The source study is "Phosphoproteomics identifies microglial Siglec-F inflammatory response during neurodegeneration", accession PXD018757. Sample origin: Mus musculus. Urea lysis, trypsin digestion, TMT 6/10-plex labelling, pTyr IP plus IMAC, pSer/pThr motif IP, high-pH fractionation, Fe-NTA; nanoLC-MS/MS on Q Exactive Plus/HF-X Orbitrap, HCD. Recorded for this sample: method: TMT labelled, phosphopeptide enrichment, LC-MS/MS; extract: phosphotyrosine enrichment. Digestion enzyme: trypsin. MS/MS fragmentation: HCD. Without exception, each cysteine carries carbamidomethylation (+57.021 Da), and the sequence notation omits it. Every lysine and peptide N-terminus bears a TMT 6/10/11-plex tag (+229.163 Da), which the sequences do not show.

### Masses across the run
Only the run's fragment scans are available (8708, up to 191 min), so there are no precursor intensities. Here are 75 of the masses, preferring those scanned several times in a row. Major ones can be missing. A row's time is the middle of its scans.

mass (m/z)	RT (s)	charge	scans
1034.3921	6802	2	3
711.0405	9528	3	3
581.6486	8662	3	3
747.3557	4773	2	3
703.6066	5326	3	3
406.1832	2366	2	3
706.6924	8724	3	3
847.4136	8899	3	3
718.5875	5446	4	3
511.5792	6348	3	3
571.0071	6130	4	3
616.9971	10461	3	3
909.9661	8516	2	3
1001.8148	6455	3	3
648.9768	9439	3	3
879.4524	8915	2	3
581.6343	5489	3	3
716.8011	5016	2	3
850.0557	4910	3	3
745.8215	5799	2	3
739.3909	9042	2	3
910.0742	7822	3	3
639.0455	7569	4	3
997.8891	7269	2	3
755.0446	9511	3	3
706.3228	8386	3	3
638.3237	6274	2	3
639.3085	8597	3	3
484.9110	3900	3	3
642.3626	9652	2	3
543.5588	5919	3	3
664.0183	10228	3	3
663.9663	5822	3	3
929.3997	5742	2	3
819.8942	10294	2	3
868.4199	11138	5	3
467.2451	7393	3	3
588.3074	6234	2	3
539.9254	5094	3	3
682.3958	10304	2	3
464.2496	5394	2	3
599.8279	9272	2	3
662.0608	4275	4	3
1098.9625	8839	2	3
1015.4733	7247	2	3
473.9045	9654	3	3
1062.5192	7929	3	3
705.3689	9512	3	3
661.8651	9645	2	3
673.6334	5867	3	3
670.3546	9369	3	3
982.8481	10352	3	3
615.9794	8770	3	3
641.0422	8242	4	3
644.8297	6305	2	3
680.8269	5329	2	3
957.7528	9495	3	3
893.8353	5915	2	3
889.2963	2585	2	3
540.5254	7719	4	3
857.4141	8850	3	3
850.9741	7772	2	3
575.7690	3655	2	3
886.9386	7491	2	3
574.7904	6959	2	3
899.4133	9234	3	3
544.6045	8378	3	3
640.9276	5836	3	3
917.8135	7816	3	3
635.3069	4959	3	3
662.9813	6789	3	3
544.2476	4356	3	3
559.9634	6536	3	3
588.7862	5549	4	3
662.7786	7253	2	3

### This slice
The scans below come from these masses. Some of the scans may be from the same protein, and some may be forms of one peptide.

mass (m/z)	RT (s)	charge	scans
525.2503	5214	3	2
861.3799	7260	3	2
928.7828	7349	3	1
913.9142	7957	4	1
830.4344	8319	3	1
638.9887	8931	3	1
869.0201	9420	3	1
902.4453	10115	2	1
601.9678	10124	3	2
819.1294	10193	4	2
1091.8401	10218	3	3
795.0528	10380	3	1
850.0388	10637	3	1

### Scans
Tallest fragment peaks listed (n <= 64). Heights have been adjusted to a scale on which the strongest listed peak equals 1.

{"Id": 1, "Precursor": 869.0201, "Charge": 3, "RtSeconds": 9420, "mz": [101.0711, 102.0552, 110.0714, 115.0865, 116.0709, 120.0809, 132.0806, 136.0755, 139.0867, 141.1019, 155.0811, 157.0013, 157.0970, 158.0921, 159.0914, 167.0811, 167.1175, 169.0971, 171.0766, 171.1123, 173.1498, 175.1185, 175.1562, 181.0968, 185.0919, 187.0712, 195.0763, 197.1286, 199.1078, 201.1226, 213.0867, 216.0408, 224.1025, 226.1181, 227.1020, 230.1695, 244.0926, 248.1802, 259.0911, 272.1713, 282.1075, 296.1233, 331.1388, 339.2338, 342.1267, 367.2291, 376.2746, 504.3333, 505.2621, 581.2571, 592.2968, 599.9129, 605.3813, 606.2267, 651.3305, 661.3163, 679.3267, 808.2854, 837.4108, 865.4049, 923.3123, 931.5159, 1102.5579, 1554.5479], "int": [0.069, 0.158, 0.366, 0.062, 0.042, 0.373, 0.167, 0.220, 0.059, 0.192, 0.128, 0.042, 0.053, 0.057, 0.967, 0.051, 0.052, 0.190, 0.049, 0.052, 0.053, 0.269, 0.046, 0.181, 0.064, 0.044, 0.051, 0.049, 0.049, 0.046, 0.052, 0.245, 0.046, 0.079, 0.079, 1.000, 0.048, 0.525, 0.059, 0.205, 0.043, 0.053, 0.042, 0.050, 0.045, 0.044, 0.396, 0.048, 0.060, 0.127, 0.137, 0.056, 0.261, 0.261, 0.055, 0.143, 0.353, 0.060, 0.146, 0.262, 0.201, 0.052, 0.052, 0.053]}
Fragment ions: {"y1 +R": 175.1185, "y4 +STY(ph)": 606.2267, "y6 +SD": 808.2854, "y7 +D": 923.3123, "y13": 1554.5479, "b3 +SGM": 505.2621, "b4 +S": 592.2968, "b5 +S": 679.3267, "b6 +W": 865.4049, "y1-NH3": 158.0921, "b5-H2O": 661.3163, "a5": 651.3305, "a6": 837.4108, "Imm-Y": 136.0755, "Imm-W": 159.0914, "Imm-Y(ph)": 216.0408, "cleaved tag": 230.1695}
Proposed peptides: {"SGMSSWWSSDDNLDSDSTY(ph)R": "90%"}
Protein: Disks large-associated protein 2 (Dlgap2, Q8BJ42)

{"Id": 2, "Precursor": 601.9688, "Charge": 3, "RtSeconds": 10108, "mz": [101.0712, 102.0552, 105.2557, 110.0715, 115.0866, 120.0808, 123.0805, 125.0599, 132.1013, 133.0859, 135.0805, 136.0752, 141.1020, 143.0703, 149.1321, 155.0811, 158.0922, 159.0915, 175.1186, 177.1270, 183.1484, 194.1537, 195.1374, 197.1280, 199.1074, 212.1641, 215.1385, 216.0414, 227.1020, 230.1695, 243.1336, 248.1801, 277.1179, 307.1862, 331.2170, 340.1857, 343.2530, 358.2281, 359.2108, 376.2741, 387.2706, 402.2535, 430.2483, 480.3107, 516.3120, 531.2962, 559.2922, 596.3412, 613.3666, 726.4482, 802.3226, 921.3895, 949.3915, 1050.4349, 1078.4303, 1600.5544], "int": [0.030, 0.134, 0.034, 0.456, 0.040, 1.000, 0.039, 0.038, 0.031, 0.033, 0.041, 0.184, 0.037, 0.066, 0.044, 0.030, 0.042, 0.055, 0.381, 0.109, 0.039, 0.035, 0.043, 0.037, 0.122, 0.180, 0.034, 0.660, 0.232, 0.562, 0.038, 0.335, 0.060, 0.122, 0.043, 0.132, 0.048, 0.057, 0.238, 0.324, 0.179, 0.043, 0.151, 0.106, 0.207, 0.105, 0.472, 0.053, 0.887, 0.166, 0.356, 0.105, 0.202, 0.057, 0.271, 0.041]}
Fragment ions: {"y1 +R": 175.1186, "y3 +LV": 387.2706, "y4 +E": 516.3120, "y5 +P": 613.3666, "y5^2+": 307.1862, "y6 +L": 726.4482, "b1 +E": 359.2108, "b2 +A": 430.2483, "b3 +E": 559.2922, "b4 +Y(ph)": 802.3226, "b5 +F": 949.3915, "b6 +E": 1078.4303, "y1-NH3": 158.0922, "y5-NH3": 596.3412, "a1": 331.2170, "a2": 402.2535, "a3": 531.2962, "a5": 921.3895, "a6": 1050.4349, "internal-PE-CO": 199.1074, "internal-EL-CO": 215.1385, "internal-PE": 227.1020, "internal-EL": 243.1336, "internal-FE": 277.1179, "internal-ELP": 340.1857, "Imm-E": 102.0552, "Imm-F": 120.0808, "Imm-Y": 136.0752, "Imm-Y(ph)": 216.0414, "cleaved tag": 230.1695}
Proposed peptides: {"EAEY(ph)FELPELVR": "99%"}
Protein: BTB/POZ domain-containing protein KCTD12 (Kctd12, Q6WVG3)

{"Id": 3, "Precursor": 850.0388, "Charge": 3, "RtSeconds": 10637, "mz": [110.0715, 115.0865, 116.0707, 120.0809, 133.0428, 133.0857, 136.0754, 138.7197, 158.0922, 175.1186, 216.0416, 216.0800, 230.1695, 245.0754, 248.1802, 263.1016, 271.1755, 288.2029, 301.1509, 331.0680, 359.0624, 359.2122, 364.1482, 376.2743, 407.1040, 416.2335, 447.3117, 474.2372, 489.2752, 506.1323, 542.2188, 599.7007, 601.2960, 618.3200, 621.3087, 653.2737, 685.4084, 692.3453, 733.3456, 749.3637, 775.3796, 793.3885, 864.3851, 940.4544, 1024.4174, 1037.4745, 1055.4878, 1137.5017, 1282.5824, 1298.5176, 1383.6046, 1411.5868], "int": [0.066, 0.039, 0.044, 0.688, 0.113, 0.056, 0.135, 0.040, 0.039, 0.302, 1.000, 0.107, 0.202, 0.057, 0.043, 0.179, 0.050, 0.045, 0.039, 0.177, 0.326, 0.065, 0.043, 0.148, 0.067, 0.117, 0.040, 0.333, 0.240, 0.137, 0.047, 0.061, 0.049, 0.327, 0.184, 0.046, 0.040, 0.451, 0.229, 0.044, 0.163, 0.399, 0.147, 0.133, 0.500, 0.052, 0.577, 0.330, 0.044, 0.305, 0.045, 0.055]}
Fragment ions: {"y1 +R": 175.1186, "y2 +L": 288.2029, "y4 +SN": 489.2752, "y5 +E": 618.3200, "y6 +D": 733.3456, "y7 +M": 864.3851, "y8 +C": 1024.4174, "y9 +L": 1137.5017, "b1 +E": 359.2122, "b2 +D": 474.2372, "b3 +F": 621.3087, "b4 +A": 692.3453, "b5 +T": 793.3885, "b6 +F": 940.4544, "b7 +D": 1055.4878, "b8 +Y(ph)": 1298.5176, "y1-NH3": 158.0922, "y2-NH3": 271.1755, "y5-NH3": 601.2960, "y5-NH3^2+": 301.1509, "b5-H2O": 775.3796, "b7-H2O": 1037.4745, "internal-DE": 245.0754, "internal-DF": 263.1016, "internal-DY(ph)-CO": 331.0680, "internal-DY(ph)": 359.0624, "internal-TFD": 364.1482, "internal-CMD": 407.1040, "internal-FDY(ph)": 506.1323, "Imm-F": 120.0809, "Imm-C(cam)": 133.0428, "Imm-Y": 136.0754, "Imm-Y(ph)": 216.0416, "cleaved tag": 230.1695}
Proposed peptides: {"EDFATFDY(ph)ILCMDESNLR": "99%"}
Protein: Low molecular weight phosphotyrosine protein phosphatase (Acp1, Q9D358)

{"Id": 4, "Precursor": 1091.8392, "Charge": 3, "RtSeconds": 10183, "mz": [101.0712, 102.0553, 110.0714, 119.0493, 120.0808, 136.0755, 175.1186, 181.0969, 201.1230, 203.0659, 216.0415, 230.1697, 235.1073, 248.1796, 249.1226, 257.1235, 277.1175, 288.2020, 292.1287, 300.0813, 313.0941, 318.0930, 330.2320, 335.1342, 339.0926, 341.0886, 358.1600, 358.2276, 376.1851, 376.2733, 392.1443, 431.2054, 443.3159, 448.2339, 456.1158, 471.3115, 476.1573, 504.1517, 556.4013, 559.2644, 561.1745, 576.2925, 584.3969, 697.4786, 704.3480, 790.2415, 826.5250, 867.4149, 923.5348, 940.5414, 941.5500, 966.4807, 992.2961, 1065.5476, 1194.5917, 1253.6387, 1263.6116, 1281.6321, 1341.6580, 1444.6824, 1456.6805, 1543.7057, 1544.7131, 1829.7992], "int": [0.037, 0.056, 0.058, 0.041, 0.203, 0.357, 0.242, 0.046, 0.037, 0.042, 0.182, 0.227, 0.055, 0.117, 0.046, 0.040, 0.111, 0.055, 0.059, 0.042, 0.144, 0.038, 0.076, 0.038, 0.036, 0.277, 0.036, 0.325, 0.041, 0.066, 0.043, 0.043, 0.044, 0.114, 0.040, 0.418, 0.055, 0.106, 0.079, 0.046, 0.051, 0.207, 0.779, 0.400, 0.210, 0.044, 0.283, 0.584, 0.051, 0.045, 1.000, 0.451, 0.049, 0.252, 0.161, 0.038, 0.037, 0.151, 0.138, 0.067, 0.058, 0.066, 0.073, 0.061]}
Fragment ions: {"y1 +R": 175.1186, "y2 +L": 288.2020, "y3 +C": 448.2339, "y4 +Q": 576.2925, "y5 +Q": 704.3480, "y6 +Y": 867.4149, "y7 +V": 966.4807, "y8 +V": 1065.5476, "y9 +E": 1194.5917, "y10 +F": 1341.6580, "y11 +D": 1456.6805, "y12 +S": 1543.7057, "y15 +GND": 1829.7992, "b1 +Q": 358.2276, "b2 +L": 471.3115, "b3 +I": 584.3969, "b4 +I": 697.4786, "b5 +E": 826.5250, "b6 +D": 941.5500, "b8 +PY(ph)": 1281.6321, "b9 +Y": 1444.6824, "y3-NH3": 431.2054, "y4-NH3": 559.2644, "b6-H2O": 923.5348, "b8-H2O": 1263.6116, "a1": 330.2320, "a2": 443.3159, "a3": 556.4013, "a8": 1253.6387, "internal-DS": 203.0659, "internal-FE-CO": 249.1226, "internal-QQ": 257.1235, "internal-FE": 277.1175, "internal-YQ": 292.1287, "internal-DSD-H2O": 300.0813, "internal-PY(ph)-CO": 313.0941, "internal-DSD": 318.0930, "internal-YGN": 335.1342, "internal-PY(ph)": 341.0886, "internal-IED": 358.1600, "internal-FEV": 376.1851, "internal-DFE": 392.1443, "internal-DPY(ph)": 456.1158, "internal-PY(ph)Y": 504.1517, "internal-PY(ph)YG": 561.1745, "internal-PY(ph)YGND": 790.2415, "Imm-Q": 101.0712, "Imm-E": 102.0553, "Imm-F": 120.0808, "Imm-Y": 136.0755, "Imm-Y(ph)": 216.0415, "cleaved tag": 230.1697, "y12 13C": 1544.7131}
Proposed peptides: {"QLIIEDPY(ph)YGNDSDFEVVYQQCLR": "95%"}
Protein: Low molecular weight phosphotyrosine protein phosphatase (Acp1, Q9D358)

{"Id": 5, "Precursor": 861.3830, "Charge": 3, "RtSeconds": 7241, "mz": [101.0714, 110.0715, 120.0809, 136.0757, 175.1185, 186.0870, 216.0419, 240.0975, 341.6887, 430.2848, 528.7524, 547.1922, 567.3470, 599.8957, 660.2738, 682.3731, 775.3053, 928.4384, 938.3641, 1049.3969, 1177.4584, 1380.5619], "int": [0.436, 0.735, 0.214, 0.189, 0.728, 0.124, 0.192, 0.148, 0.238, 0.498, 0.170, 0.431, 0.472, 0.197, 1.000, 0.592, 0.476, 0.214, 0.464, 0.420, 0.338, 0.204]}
Fragment ions: {"y1 +R": 175.1185, "y3 +Y(ph)E": 547.1922, "y4 +I": 660.2738, "y5 +D": 775.3053, "y6 +Y": 938.3641, "b2 +TV": 430.2848, "b3 +H": 567.3470, "b4 +D": 682.3731, "b4^2+": 341.6887, "b6 +MD": 928.4384, "b7^2+ +Q": 528.7524, "y7-NH3": 1049.3969, "y8-NH3": 1177.4584, "internal-GQ": 186.0870, "Imm-Q": 101.0714, "Imm-H": 110.0715, "Imm-F": 120.0809, "Imm-Y": 136.0757, "Imm-Y(ph)": 216.0419}
Proposed peptides: {"TVHDMDQFGQQQYDIY(ph)ER": "99%"}
Protein: Plakophilin-4 (Pkp4, Q68FH0)

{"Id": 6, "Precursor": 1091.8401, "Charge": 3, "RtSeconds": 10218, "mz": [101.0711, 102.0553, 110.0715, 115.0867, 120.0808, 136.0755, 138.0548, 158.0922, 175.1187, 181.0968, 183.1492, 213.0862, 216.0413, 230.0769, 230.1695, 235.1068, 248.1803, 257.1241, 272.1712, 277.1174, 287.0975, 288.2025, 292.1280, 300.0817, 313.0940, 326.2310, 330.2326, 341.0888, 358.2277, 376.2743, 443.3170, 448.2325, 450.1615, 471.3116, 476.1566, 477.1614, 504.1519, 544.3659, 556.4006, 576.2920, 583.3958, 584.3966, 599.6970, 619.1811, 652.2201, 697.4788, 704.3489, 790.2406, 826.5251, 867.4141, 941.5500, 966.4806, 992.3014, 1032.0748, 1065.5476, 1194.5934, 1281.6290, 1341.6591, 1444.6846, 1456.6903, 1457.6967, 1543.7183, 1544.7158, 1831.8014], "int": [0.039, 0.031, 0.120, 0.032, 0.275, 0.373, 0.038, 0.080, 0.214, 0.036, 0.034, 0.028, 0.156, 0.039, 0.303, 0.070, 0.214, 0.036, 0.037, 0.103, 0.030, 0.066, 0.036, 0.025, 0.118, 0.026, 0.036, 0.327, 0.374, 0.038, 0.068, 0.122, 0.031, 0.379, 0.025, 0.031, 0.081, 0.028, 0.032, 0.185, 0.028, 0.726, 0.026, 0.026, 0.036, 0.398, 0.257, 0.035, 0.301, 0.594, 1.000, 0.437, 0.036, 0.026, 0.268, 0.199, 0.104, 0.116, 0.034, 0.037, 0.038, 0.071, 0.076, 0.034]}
The same precursor as scan 4. The peaks in common include that scan's y5, y6, y7, y8, y9, y10, y11 and y12.
Fragment ions: {"y1 +R": 175.1187, "y2 +L": 288.2025, "y3 +C": 448.2325, "y4 +Q": 576.2920, "y5 +Q": 704.3489, "y6 +Y": 867.4141, "y7 +V": 966.4806, "y8 +V": 1065.5476, "y9 +E": 1194.5934, "y10 +F": 1341.6591, "y11 +D": 1456.6903, "y12 +S": 1543.7183, "b1 +Q": 358.2277, "b2 +L": 471.3116, "b3 +I": 584.3966, "b4 +I": 697.4788, "b5 +E": 826.5251, "b6 +D": 941.5500, "b8 +PY(ph)": 1281.6290, "b9 +Y": 1444.6846, "y1-NH3": 158.0922, "a1": 330.2326, "a2": 443.3170, "a3": 556.4006, "internal-DP": 213.0862, "internal-ND": 230.0769, "internal-QQ": 257.1241, "internal-FE": 277.1174, "internal-GND": 287.0975, "internal-YQ": 292.1280, "internal-PY(ph)-CO": 313.0940, "internal-PY(ph)": 341.0888, "internal-YGND": 450.1615, "internal-PY(ph)Y": 504.1519, "internal-DPY(ph)Y": 619.1811, "internal-PY(ph)YGND": 790.2406, "Imm-Q": 101.0711, "Imm-E": 102.0553, "Imm-F": 120.0808, "Imm-Y": 136.0755, "Imm-Y(ph)": 216.0413, "cleaved tag": 230.1695, "y11 13C": 1457.6967, "y12 13C": 1544.7158}
Proposed peptides: {"QLIIEDPY(ph)YGNDSDFEVVYQQCLR": "90%", "QLIIEDPYY(ph)GNDSDFEVVYQQCLR": "5%"}
Positional isomers that this scan does not fully resolve.
Protein: Low molecular weight phosphotyrosine protein phosphatase (Acp1, Q9D358)

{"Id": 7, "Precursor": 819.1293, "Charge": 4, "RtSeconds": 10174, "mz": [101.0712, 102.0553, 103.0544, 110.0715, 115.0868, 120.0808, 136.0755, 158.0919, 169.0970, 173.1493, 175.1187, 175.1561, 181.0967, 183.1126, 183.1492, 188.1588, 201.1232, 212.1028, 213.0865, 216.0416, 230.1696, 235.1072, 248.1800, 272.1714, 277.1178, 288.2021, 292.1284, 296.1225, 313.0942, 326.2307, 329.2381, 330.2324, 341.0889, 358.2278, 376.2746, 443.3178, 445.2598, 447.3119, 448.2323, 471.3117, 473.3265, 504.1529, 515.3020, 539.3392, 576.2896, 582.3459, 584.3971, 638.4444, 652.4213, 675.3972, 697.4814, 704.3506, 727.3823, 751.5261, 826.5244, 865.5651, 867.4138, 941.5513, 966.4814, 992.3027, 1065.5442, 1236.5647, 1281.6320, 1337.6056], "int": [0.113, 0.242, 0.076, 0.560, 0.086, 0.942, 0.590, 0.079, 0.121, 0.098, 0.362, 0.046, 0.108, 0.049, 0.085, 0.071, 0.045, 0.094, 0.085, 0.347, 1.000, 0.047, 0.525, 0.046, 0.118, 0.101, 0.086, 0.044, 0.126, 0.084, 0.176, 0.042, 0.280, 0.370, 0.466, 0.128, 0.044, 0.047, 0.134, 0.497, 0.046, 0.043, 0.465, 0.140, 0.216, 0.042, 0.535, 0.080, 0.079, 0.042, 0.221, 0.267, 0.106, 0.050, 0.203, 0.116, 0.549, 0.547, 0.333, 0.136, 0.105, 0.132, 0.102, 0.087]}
The same neutral mass as scan 4, at another charge and at about the same time. The peaks in common include that scan's y1, y2, y3, y4, y5, y6, y7 and y8.
Fragment ions: {"y1 +R": 175.1187, "y2 +L": 288.2021, "y3 +C": 448.2323, "y4 +Q": 576.2896, "y5 +Q": 704.3506, "y6 +Y": 867.4138, "y7 +V": 966.4814, "y8 +V": 1065.5442, "b1 +Q": 358.2278, "b2 +L": 471.3117, "b3 +I": 584.3971, "b4 +I": 697.4814, "b5 +E": 826.5244, "b6 +D": 941.5513, "b8 +PY(ph)": 1281.6320, "y1-NH3": 158.0919, "a1": 330.2324, "a2": 443.3178, "internal-DP": 213.0865, "internal-FE": 277.1178, "internal-YQ": 292.1284, "internal-PY(ph)-CO": 313.0942, "internal-PY(ph)": 341.0889, "internal-PY(ph)Y": 504.1529, "Imm-Q": 101.0712, "Imm-E": 102.0553, "Imm-F": 120.0808, "Imm-Y": 136.0755, "Imm-Y(ph)": 216.0416, "cleaved tag": 230.1696}
Proposed peptides: {"QLIIEDPY(ph)YGNDSDFEVVYQQCLR": "70%", "QLIIEDPYY(ph)GNDSDFEVVYQQCLR": "25%"}
Positional isomers that this scan does not fully resolve.
Protein: Low molecular weight phosphotyrosine protein phosphatase (Acp1, Q9D358)

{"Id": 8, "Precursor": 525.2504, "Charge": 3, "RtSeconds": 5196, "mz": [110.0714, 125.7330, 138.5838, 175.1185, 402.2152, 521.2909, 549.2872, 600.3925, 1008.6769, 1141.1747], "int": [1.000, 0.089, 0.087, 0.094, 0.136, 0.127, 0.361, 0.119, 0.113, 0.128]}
Fragment ions: {"y1 +R": 175.1185, "b2 +DG": 402.2152, "b3 +F": 549.2872, "a3": 521.2909, "Imm-H": 110.0714}
Proposed peptides: {"DGFHTLQY(ph)QR": "75%", "DGFHT(ph)LQYQR": "15%"}
Positional isomers that this scan does not fully resolve.
Protein: Disks large-associated protein 2 (Dlgap2, Q8BJ42)

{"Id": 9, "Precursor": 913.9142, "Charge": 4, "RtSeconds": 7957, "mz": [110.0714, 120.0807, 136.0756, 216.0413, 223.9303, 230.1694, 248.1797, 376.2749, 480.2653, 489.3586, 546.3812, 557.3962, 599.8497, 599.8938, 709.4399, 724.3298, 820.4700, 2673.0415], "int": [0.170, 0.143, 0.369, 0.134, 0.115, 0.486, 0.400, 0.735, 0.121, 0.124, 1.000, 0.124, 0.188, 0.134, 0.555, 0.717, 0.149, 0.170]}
Fragment ions: {"y1 +K": 376.2749, "y2 +L": 489.3586, "y3 +G": 546.3812, "y4 +Y": 709.4399, "b2 +SY": 480.2653, "b4 +ED": 724.3298, "y5-NH3": 820.4700, "Imm-H": 110.0714, "Imm-F": 120.0807, "Imm-Y": 136.0756, "Imm-Y(ph)": 216.0413, "cleaved tag": 230.1694}
Proposed peptides: {"SYEDPY(ph)CDDRVHFPASTDYSTQYGLK": "20%", "SYEDPYCDDRVHFPASTDY(ph)STQYGLK": "15%", "SYEDPYCDDRVHFPAS(ph)TDYSTQYGLK": "10%", "SYEDPYCDDRVHFPASTDYS(ph)TQYGLK": "5%"}
Positional isomers that this scan does not fully resolve.
Protein: Plakophilin-4 (Pkp4, Q68FH0), if the peptide is right

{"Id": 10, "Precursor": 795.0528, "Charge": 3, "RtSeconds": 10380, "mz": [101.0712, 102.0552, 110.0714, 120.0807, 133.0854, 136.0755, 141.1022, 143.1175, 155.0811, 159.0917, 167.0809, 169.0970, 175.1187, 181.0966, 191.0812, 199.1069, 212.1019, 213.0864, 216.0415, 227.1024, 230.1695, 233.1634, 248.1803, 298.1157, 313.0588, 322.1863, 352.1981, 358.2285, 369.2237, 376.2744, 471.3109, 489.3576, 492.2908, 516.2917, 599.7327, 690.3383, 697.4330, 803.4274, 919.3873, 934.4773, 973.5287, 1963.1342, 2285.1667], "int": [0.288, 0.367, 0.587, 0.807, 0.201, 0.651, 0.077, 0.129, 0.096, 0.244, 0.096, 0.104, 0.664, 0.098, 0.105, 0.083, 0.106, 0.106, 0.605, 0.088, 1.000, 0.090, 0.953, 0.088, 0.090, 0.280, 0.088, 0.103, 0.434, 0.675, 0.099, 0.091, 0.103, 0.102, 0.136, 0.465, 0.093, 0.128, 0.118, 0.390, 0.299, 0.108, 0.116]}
Fragment ions: {"y1 +R": 175.1187, "y2 +F": 322.1863, "y4 +GI": 492.2908, "b1 +Q": 358.2285, "b4 +ACT": 690.3383, "b5 +L": 803.4274, "b7 +LG": 973.5287, "Imm-Q": 101.0712, "Imm-E": 102.0552, "Imm-F": 120.0807, "Imm-Y": 136.0755, "Imm-Y(ph)": 216.0415, "cleaved tag": 230.1695}
Proposed peptides: {"QACTLLGISESY(ph)QMGIFR": "90%"}
Protein: Unconventional myosin-Va (Myo5a, Q99104)

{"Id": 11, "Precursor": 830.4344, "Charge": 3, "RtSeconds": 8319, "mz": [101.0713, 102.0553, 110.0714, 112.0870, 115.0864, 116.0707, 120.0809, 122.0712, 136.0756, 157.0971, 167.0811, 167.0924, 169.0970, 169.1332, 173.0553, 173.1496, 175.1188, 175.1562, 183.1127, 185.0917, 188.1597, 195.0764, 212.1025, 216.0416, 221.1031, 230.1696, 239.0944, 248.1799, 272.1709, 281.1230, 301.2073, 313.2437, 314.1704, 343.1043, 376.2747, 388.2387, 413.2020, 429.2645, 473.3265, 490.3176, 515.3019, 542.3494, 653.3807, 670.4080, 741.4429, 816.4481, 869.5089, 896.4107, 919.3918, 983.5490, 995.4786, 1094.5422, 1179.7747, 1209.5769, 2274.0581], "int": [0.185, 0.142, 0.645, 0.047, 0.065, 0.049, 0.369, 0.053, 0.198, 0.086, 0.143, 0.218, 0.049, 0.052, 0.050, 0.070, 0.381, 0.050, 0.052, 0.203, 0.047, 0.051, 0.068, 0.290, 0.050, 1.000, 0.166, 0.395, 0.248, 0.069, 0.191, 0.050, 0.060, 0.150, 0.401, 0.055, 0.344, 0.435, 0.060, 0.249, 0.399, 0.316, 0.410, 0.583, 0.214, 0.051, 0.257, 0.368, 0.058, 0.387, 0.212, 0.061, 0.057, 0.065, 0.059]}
Fragment ions: {"y1 +K": 376.2747, "y2 +N": 490.3176, "y3 +Y": 653.3807, "y4 +Y(ph)": 896.4107, "y5 +V": 995.4786, "y6 +V": 1094.5422, "y7 +D": 1209.5769, "b1 +A": 301.2073, "b2 +Q": 429.2645, "b3 +I": 542.3494, "b4 +Q": 670.4080, "b5 +A": 741.4429, "b6 +Q": 869.5089, "b7 +N": 983.5490, "internal-DVV": 314.1704, "internal-PSID": 413.2020, "Imm-Q": 101.0713, "Imm-Y": 136.0756, "Imm-Y(ph)": 216.0416, "cleaved tag": 230.1696}
Proposed peptides: {"AQIQAQNPSIDVVY(ph)YNK": "98%"}
Protein: Sideroflexin-3 (Sfxn3, Q91V61)

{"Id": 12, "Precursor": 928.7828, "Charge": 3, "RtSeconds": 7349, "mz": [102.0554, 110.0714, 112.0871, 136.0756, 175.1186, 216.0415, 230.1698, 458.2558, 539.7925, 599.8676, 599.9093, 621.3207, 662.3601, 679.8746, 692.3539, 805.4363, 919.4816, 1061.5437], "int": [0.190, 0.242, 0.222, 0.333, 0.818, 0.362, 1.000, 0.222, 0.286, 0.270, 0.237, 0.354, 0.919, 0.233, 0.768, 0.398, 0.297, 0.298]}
Fragment ions: {"y1 +R": 175.1186, "y5": 662.3601, "y8^2+ +PYR": 539.7925, "b2 +NN": 458.2558, "b3 +Y": 621.3207, "b4 +A": 692.3539, "b5 +L": 805.4363, "b6 +N": 919.4816, "y8-NH3": 1061.5437, "Imm-E": 102.0554, "Imm-R-NH3": 112.0871, "Imm-Y": 136.0756, "Imm-Y(ph)": 216.0415, "cleaved tag": 230.1698}
Proposed peptides: {"NNYALNTAATY(ph)AEPYRPVQYR": "80%"}
Protein: Plakophilin-4 (Pkp4, Q68FH0), if the peptide is right

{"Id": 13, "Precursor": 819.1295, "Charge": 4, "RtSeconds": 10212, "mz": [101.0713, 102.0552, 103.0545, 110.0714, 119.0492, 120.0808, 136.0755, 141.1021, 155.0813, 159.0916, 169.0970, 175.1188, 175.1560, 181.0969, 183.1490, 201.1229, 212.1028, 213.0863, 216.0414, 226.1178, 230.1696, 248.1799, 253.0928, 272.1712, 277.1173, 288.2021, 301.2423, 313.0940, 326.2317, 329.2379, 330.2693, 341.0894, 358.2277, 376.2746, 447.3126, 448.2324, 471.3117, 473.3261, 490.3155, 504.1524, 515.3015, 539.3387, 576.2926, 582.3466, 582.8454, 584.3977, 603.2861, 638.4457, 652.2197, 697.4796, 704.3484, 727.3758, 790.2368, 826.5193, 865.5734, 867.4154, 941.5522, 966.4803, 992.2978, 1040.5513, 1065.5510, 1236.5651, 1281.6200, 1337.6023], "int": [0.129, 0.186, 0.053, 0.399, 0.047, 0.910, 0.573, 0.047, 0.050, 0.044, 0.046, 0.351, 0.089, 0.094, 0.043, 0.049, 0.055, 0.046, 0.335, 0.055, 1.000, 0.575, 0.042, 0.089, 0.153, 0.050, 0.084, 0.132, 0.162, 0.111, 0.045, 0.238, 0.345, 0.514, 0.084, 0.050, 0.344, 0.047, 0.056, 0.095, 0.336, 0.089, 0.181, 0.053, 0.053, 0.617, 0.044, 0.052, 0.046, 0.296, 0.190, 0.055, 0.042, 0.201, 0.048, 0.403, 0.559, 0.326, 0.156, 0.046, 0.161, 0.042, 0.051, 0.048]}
The same neutral mass as scan 4, at another charge and at about the same time. Shared peaks include that scan's y1, y2, y3, y4, y5, y6, y7 and y8.
Fragment ions: {"y1 +R": 175.1188, "y2 +L": 288.2021, "y3 +C": 448.2324, "y4 +Q": 576.2926, "y5 +Q": 704.3484, "y6 +Y": 867.4154, "y7 +V": 966.4803, "y8 +V": 1065.5510, "b1 +Q": 358.2277, "b2 +L": 471.3117, "b3 +I": 584.3977, "b4 +I": 697.4796, "b5 +E": 826.5193, "b6 +D": 941.5522, "b8 +PY(ph)": 1281.6200, "internal-DP": 213.0863, "internal-FE": 277.1173, "internal-PY(ph)-CO": 313.0940, "internal-PY(ph)": 341.0894, "internal-PY(ph)Y": 504.1524, "Imm-Q": 101.0713, "Imm-E": 102.0552, "Imm-F": 120.0808, "Imm-Y": 136.0755, "Imm-Y(ph)": 216.0414, "cleaved tag": 230.1696}
Proposed peptides: {"QLIIEDPY(ph)YGNDSDFEVVYQQCLR": "60%", "QLIIEDPYY(ph)GNDSDFEVVYQQCLR": "35%"}
Positional isomers that this scan does not fully resolve.
Protein: Low molecular weight phosphotyrosine protein phosphatase (Acp1, Q9D358)

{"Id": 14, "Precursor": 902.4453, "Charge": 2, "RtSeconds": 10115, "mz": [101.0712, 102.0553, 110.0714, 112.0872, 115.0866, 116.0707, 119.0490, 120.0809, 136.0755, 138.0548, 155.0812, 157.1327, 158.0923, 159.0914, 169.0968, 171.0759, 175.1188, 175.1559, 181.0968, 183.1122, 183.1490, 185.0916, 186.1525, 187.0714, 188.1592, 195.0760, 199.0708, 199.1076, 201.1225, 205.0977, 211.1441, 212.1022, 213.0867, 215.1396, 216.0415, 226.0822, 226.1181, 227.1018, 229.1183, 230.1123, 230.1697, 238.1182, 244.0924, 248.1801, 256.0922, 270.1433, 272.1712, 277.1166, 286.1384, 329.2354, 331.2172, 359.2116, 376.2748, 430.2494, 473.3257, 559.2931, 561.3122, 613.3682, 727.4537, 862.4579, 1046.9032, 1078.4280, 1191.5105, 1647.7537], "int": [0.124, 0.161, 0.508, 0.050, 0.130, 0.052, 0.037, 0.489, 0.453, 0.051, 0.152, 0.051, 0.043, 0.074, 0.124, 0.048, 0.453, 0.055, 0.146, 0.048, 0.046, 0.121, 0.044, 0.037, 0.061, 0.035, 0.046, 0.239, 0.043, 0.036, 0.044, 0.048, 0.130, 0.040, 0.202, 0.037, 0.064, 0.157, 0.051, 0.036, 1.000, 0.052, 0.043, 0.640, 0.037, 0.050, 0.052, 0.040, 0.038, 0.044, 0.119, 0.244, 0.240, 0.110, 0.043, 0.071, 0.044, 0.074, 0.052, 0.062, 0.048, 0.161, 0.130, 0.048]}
Same neutral mass as scan 2, at another charge and at about the same time. Shared peaks include that scan's b1, b2, b3, b6, y1 and y5.
Fragment ions: {"y1 +R": 175.1188, "y5": 613.3682, "b1 +E": 359.2116, "b2 +A": 430.2494, "b3 +E": 559.2931, "b6 +Y(ph)FE": 1078.4280, "b7 +L": 1191.5105, "y1-NH3": 158.0923, "a1": 331.2172, "Imm-E": 102.0553, "Imm-R-NH3": 112.0872, "Imm-F": 120.0809, "Imm-Y": 136.0755, "Imm-Y(ph)": 216.0415, "cleaved tag": 230.1697}
Proposed peptides: {"EAEY(ph)FELPELVR": "99%"}
Protein: BTB/POZ domain-containing protein KCTD12 (Kctd12, Q6WVG3)

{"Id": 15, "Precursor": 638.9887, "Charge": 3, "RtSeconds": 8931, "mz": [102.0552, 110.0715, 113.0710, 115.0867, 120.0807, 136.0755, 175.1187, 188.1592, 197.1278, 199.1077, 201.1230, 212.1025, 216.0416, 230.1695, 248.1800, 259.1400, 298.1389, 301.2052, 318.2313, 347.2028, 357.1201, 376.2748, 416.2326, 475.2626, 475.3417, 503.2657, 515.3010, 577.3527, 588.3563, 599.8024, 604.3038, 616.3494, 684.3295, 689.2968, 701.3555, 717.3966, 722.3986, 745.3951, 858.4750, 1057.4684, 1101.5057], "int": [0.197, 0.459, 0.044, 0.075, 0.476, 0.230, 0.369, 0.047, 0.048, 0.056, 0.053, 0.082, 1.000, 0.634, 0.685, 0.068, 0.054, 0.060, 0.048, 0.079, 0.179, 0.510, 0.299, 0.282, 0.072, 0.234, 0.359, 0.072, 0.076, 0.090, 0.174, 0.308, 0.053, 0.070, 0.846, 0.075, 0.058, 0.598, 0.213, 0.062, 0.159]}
Fragment ions: {"y1 +R": 175.1187, "y4 +AQT": 475.2626, "y5 +E": 604.3038, "y6 +P": 701.3555, "y8 +Y(ph)I": 1057.4684, "b1 +A": 301.2052, "b2 +D": 416.2326, "b3 +S": 503.2657, "b4 +I": 616.3494, "b5 +E": 745.3951, "b6 +I": 858.4750, "b7 +Y(ph)": 1101.5057, "y2-NH3": 259.1400, "y6-NH3": 684.3295, "a4": 588.3563, "a5": 717.3966, "internal-SI": 201.1230, "internal-PEA": 298.1389, "internal-IY(ph)": 357.1201, "Imm-E": 102.0552, "Imm-Y": 136.0755, "Imm-Y(ph)": 216.0416, "cleaved tag": 230.1695}
Proposed peptides: {"ADSIEIY(ph)IPEAQTR": "99%"}
Protein: Disks large-associated protein 2 (Dlgap2, Q8BJ42) (or a close relative)

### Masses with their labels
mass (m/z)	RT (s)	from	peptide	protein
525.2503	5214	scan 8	DGFHTLQY(ph)QR (site uncertain)	Dlgap2
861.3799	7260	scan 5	TVHDMDQFGQQQYDIY(ph)ER	Pkp4
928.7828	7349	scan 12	NNYALNTAATY(ph)AEPYRPVQYR (uncertain)	Pkp4, if the peptide is right
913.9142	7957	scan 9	SYEDPY(ph)CDDRVHFPASTDYSTQYGLK (only a guess)	Pkp4, if the peptide is right
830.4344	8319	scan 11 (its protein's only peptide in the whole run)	AQIQAQNPSIDVVY(ph)YNK	Sfxn3 (rests on one peptide)
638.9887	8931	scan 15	ADSIEIY(ph)IPEAQTR	Dlgap2 (or a close relative)
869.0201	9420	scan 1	SGMSSWWSSDDNLDSDSTY(ph)R	Dlgap2
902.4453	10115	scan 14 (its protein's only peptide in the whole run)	EAEY(ph)FELPELVR	Kctd12 (rests on one peptide)
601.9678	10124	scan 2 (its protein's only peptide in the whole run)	EAEY(ph)FELPELVR	Kctd12 (rests on one peptide)
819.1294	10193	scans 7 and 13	QLIIEDPY(ph)YGNDSDFEVVYQQCLR (site uncertain)	Acp1
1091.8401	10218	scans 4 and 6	QLIIEDPY(ph)YGNDSDFEVVYQQCLR	Acp1
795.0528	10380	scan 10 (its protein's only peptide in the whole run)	QACTLLGISESY(ph)QMGIFR	Myo5a (rests on one peptide)
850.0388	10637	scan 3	EDFATFDY(ph)ILCMDESNLR	Acp1

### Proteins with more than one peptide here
- Scans 1, 8 and 15: 3 peptides of Disks large-associated protein 2 (Dlgap2, Q8BJ42). These scans cover residues 208-217, 294-313 and 1045-1058 of its 1059 residues. 1 of the peptides could also come from a close relative.
- Scans 3, 4, 6, 7 and 13: 2 peptides of Low molecular weight phosphotyrosine protein phosphatase (Acp1, Q9D358). These scans cover residues 81-98 and 125-148 of its 158 residues.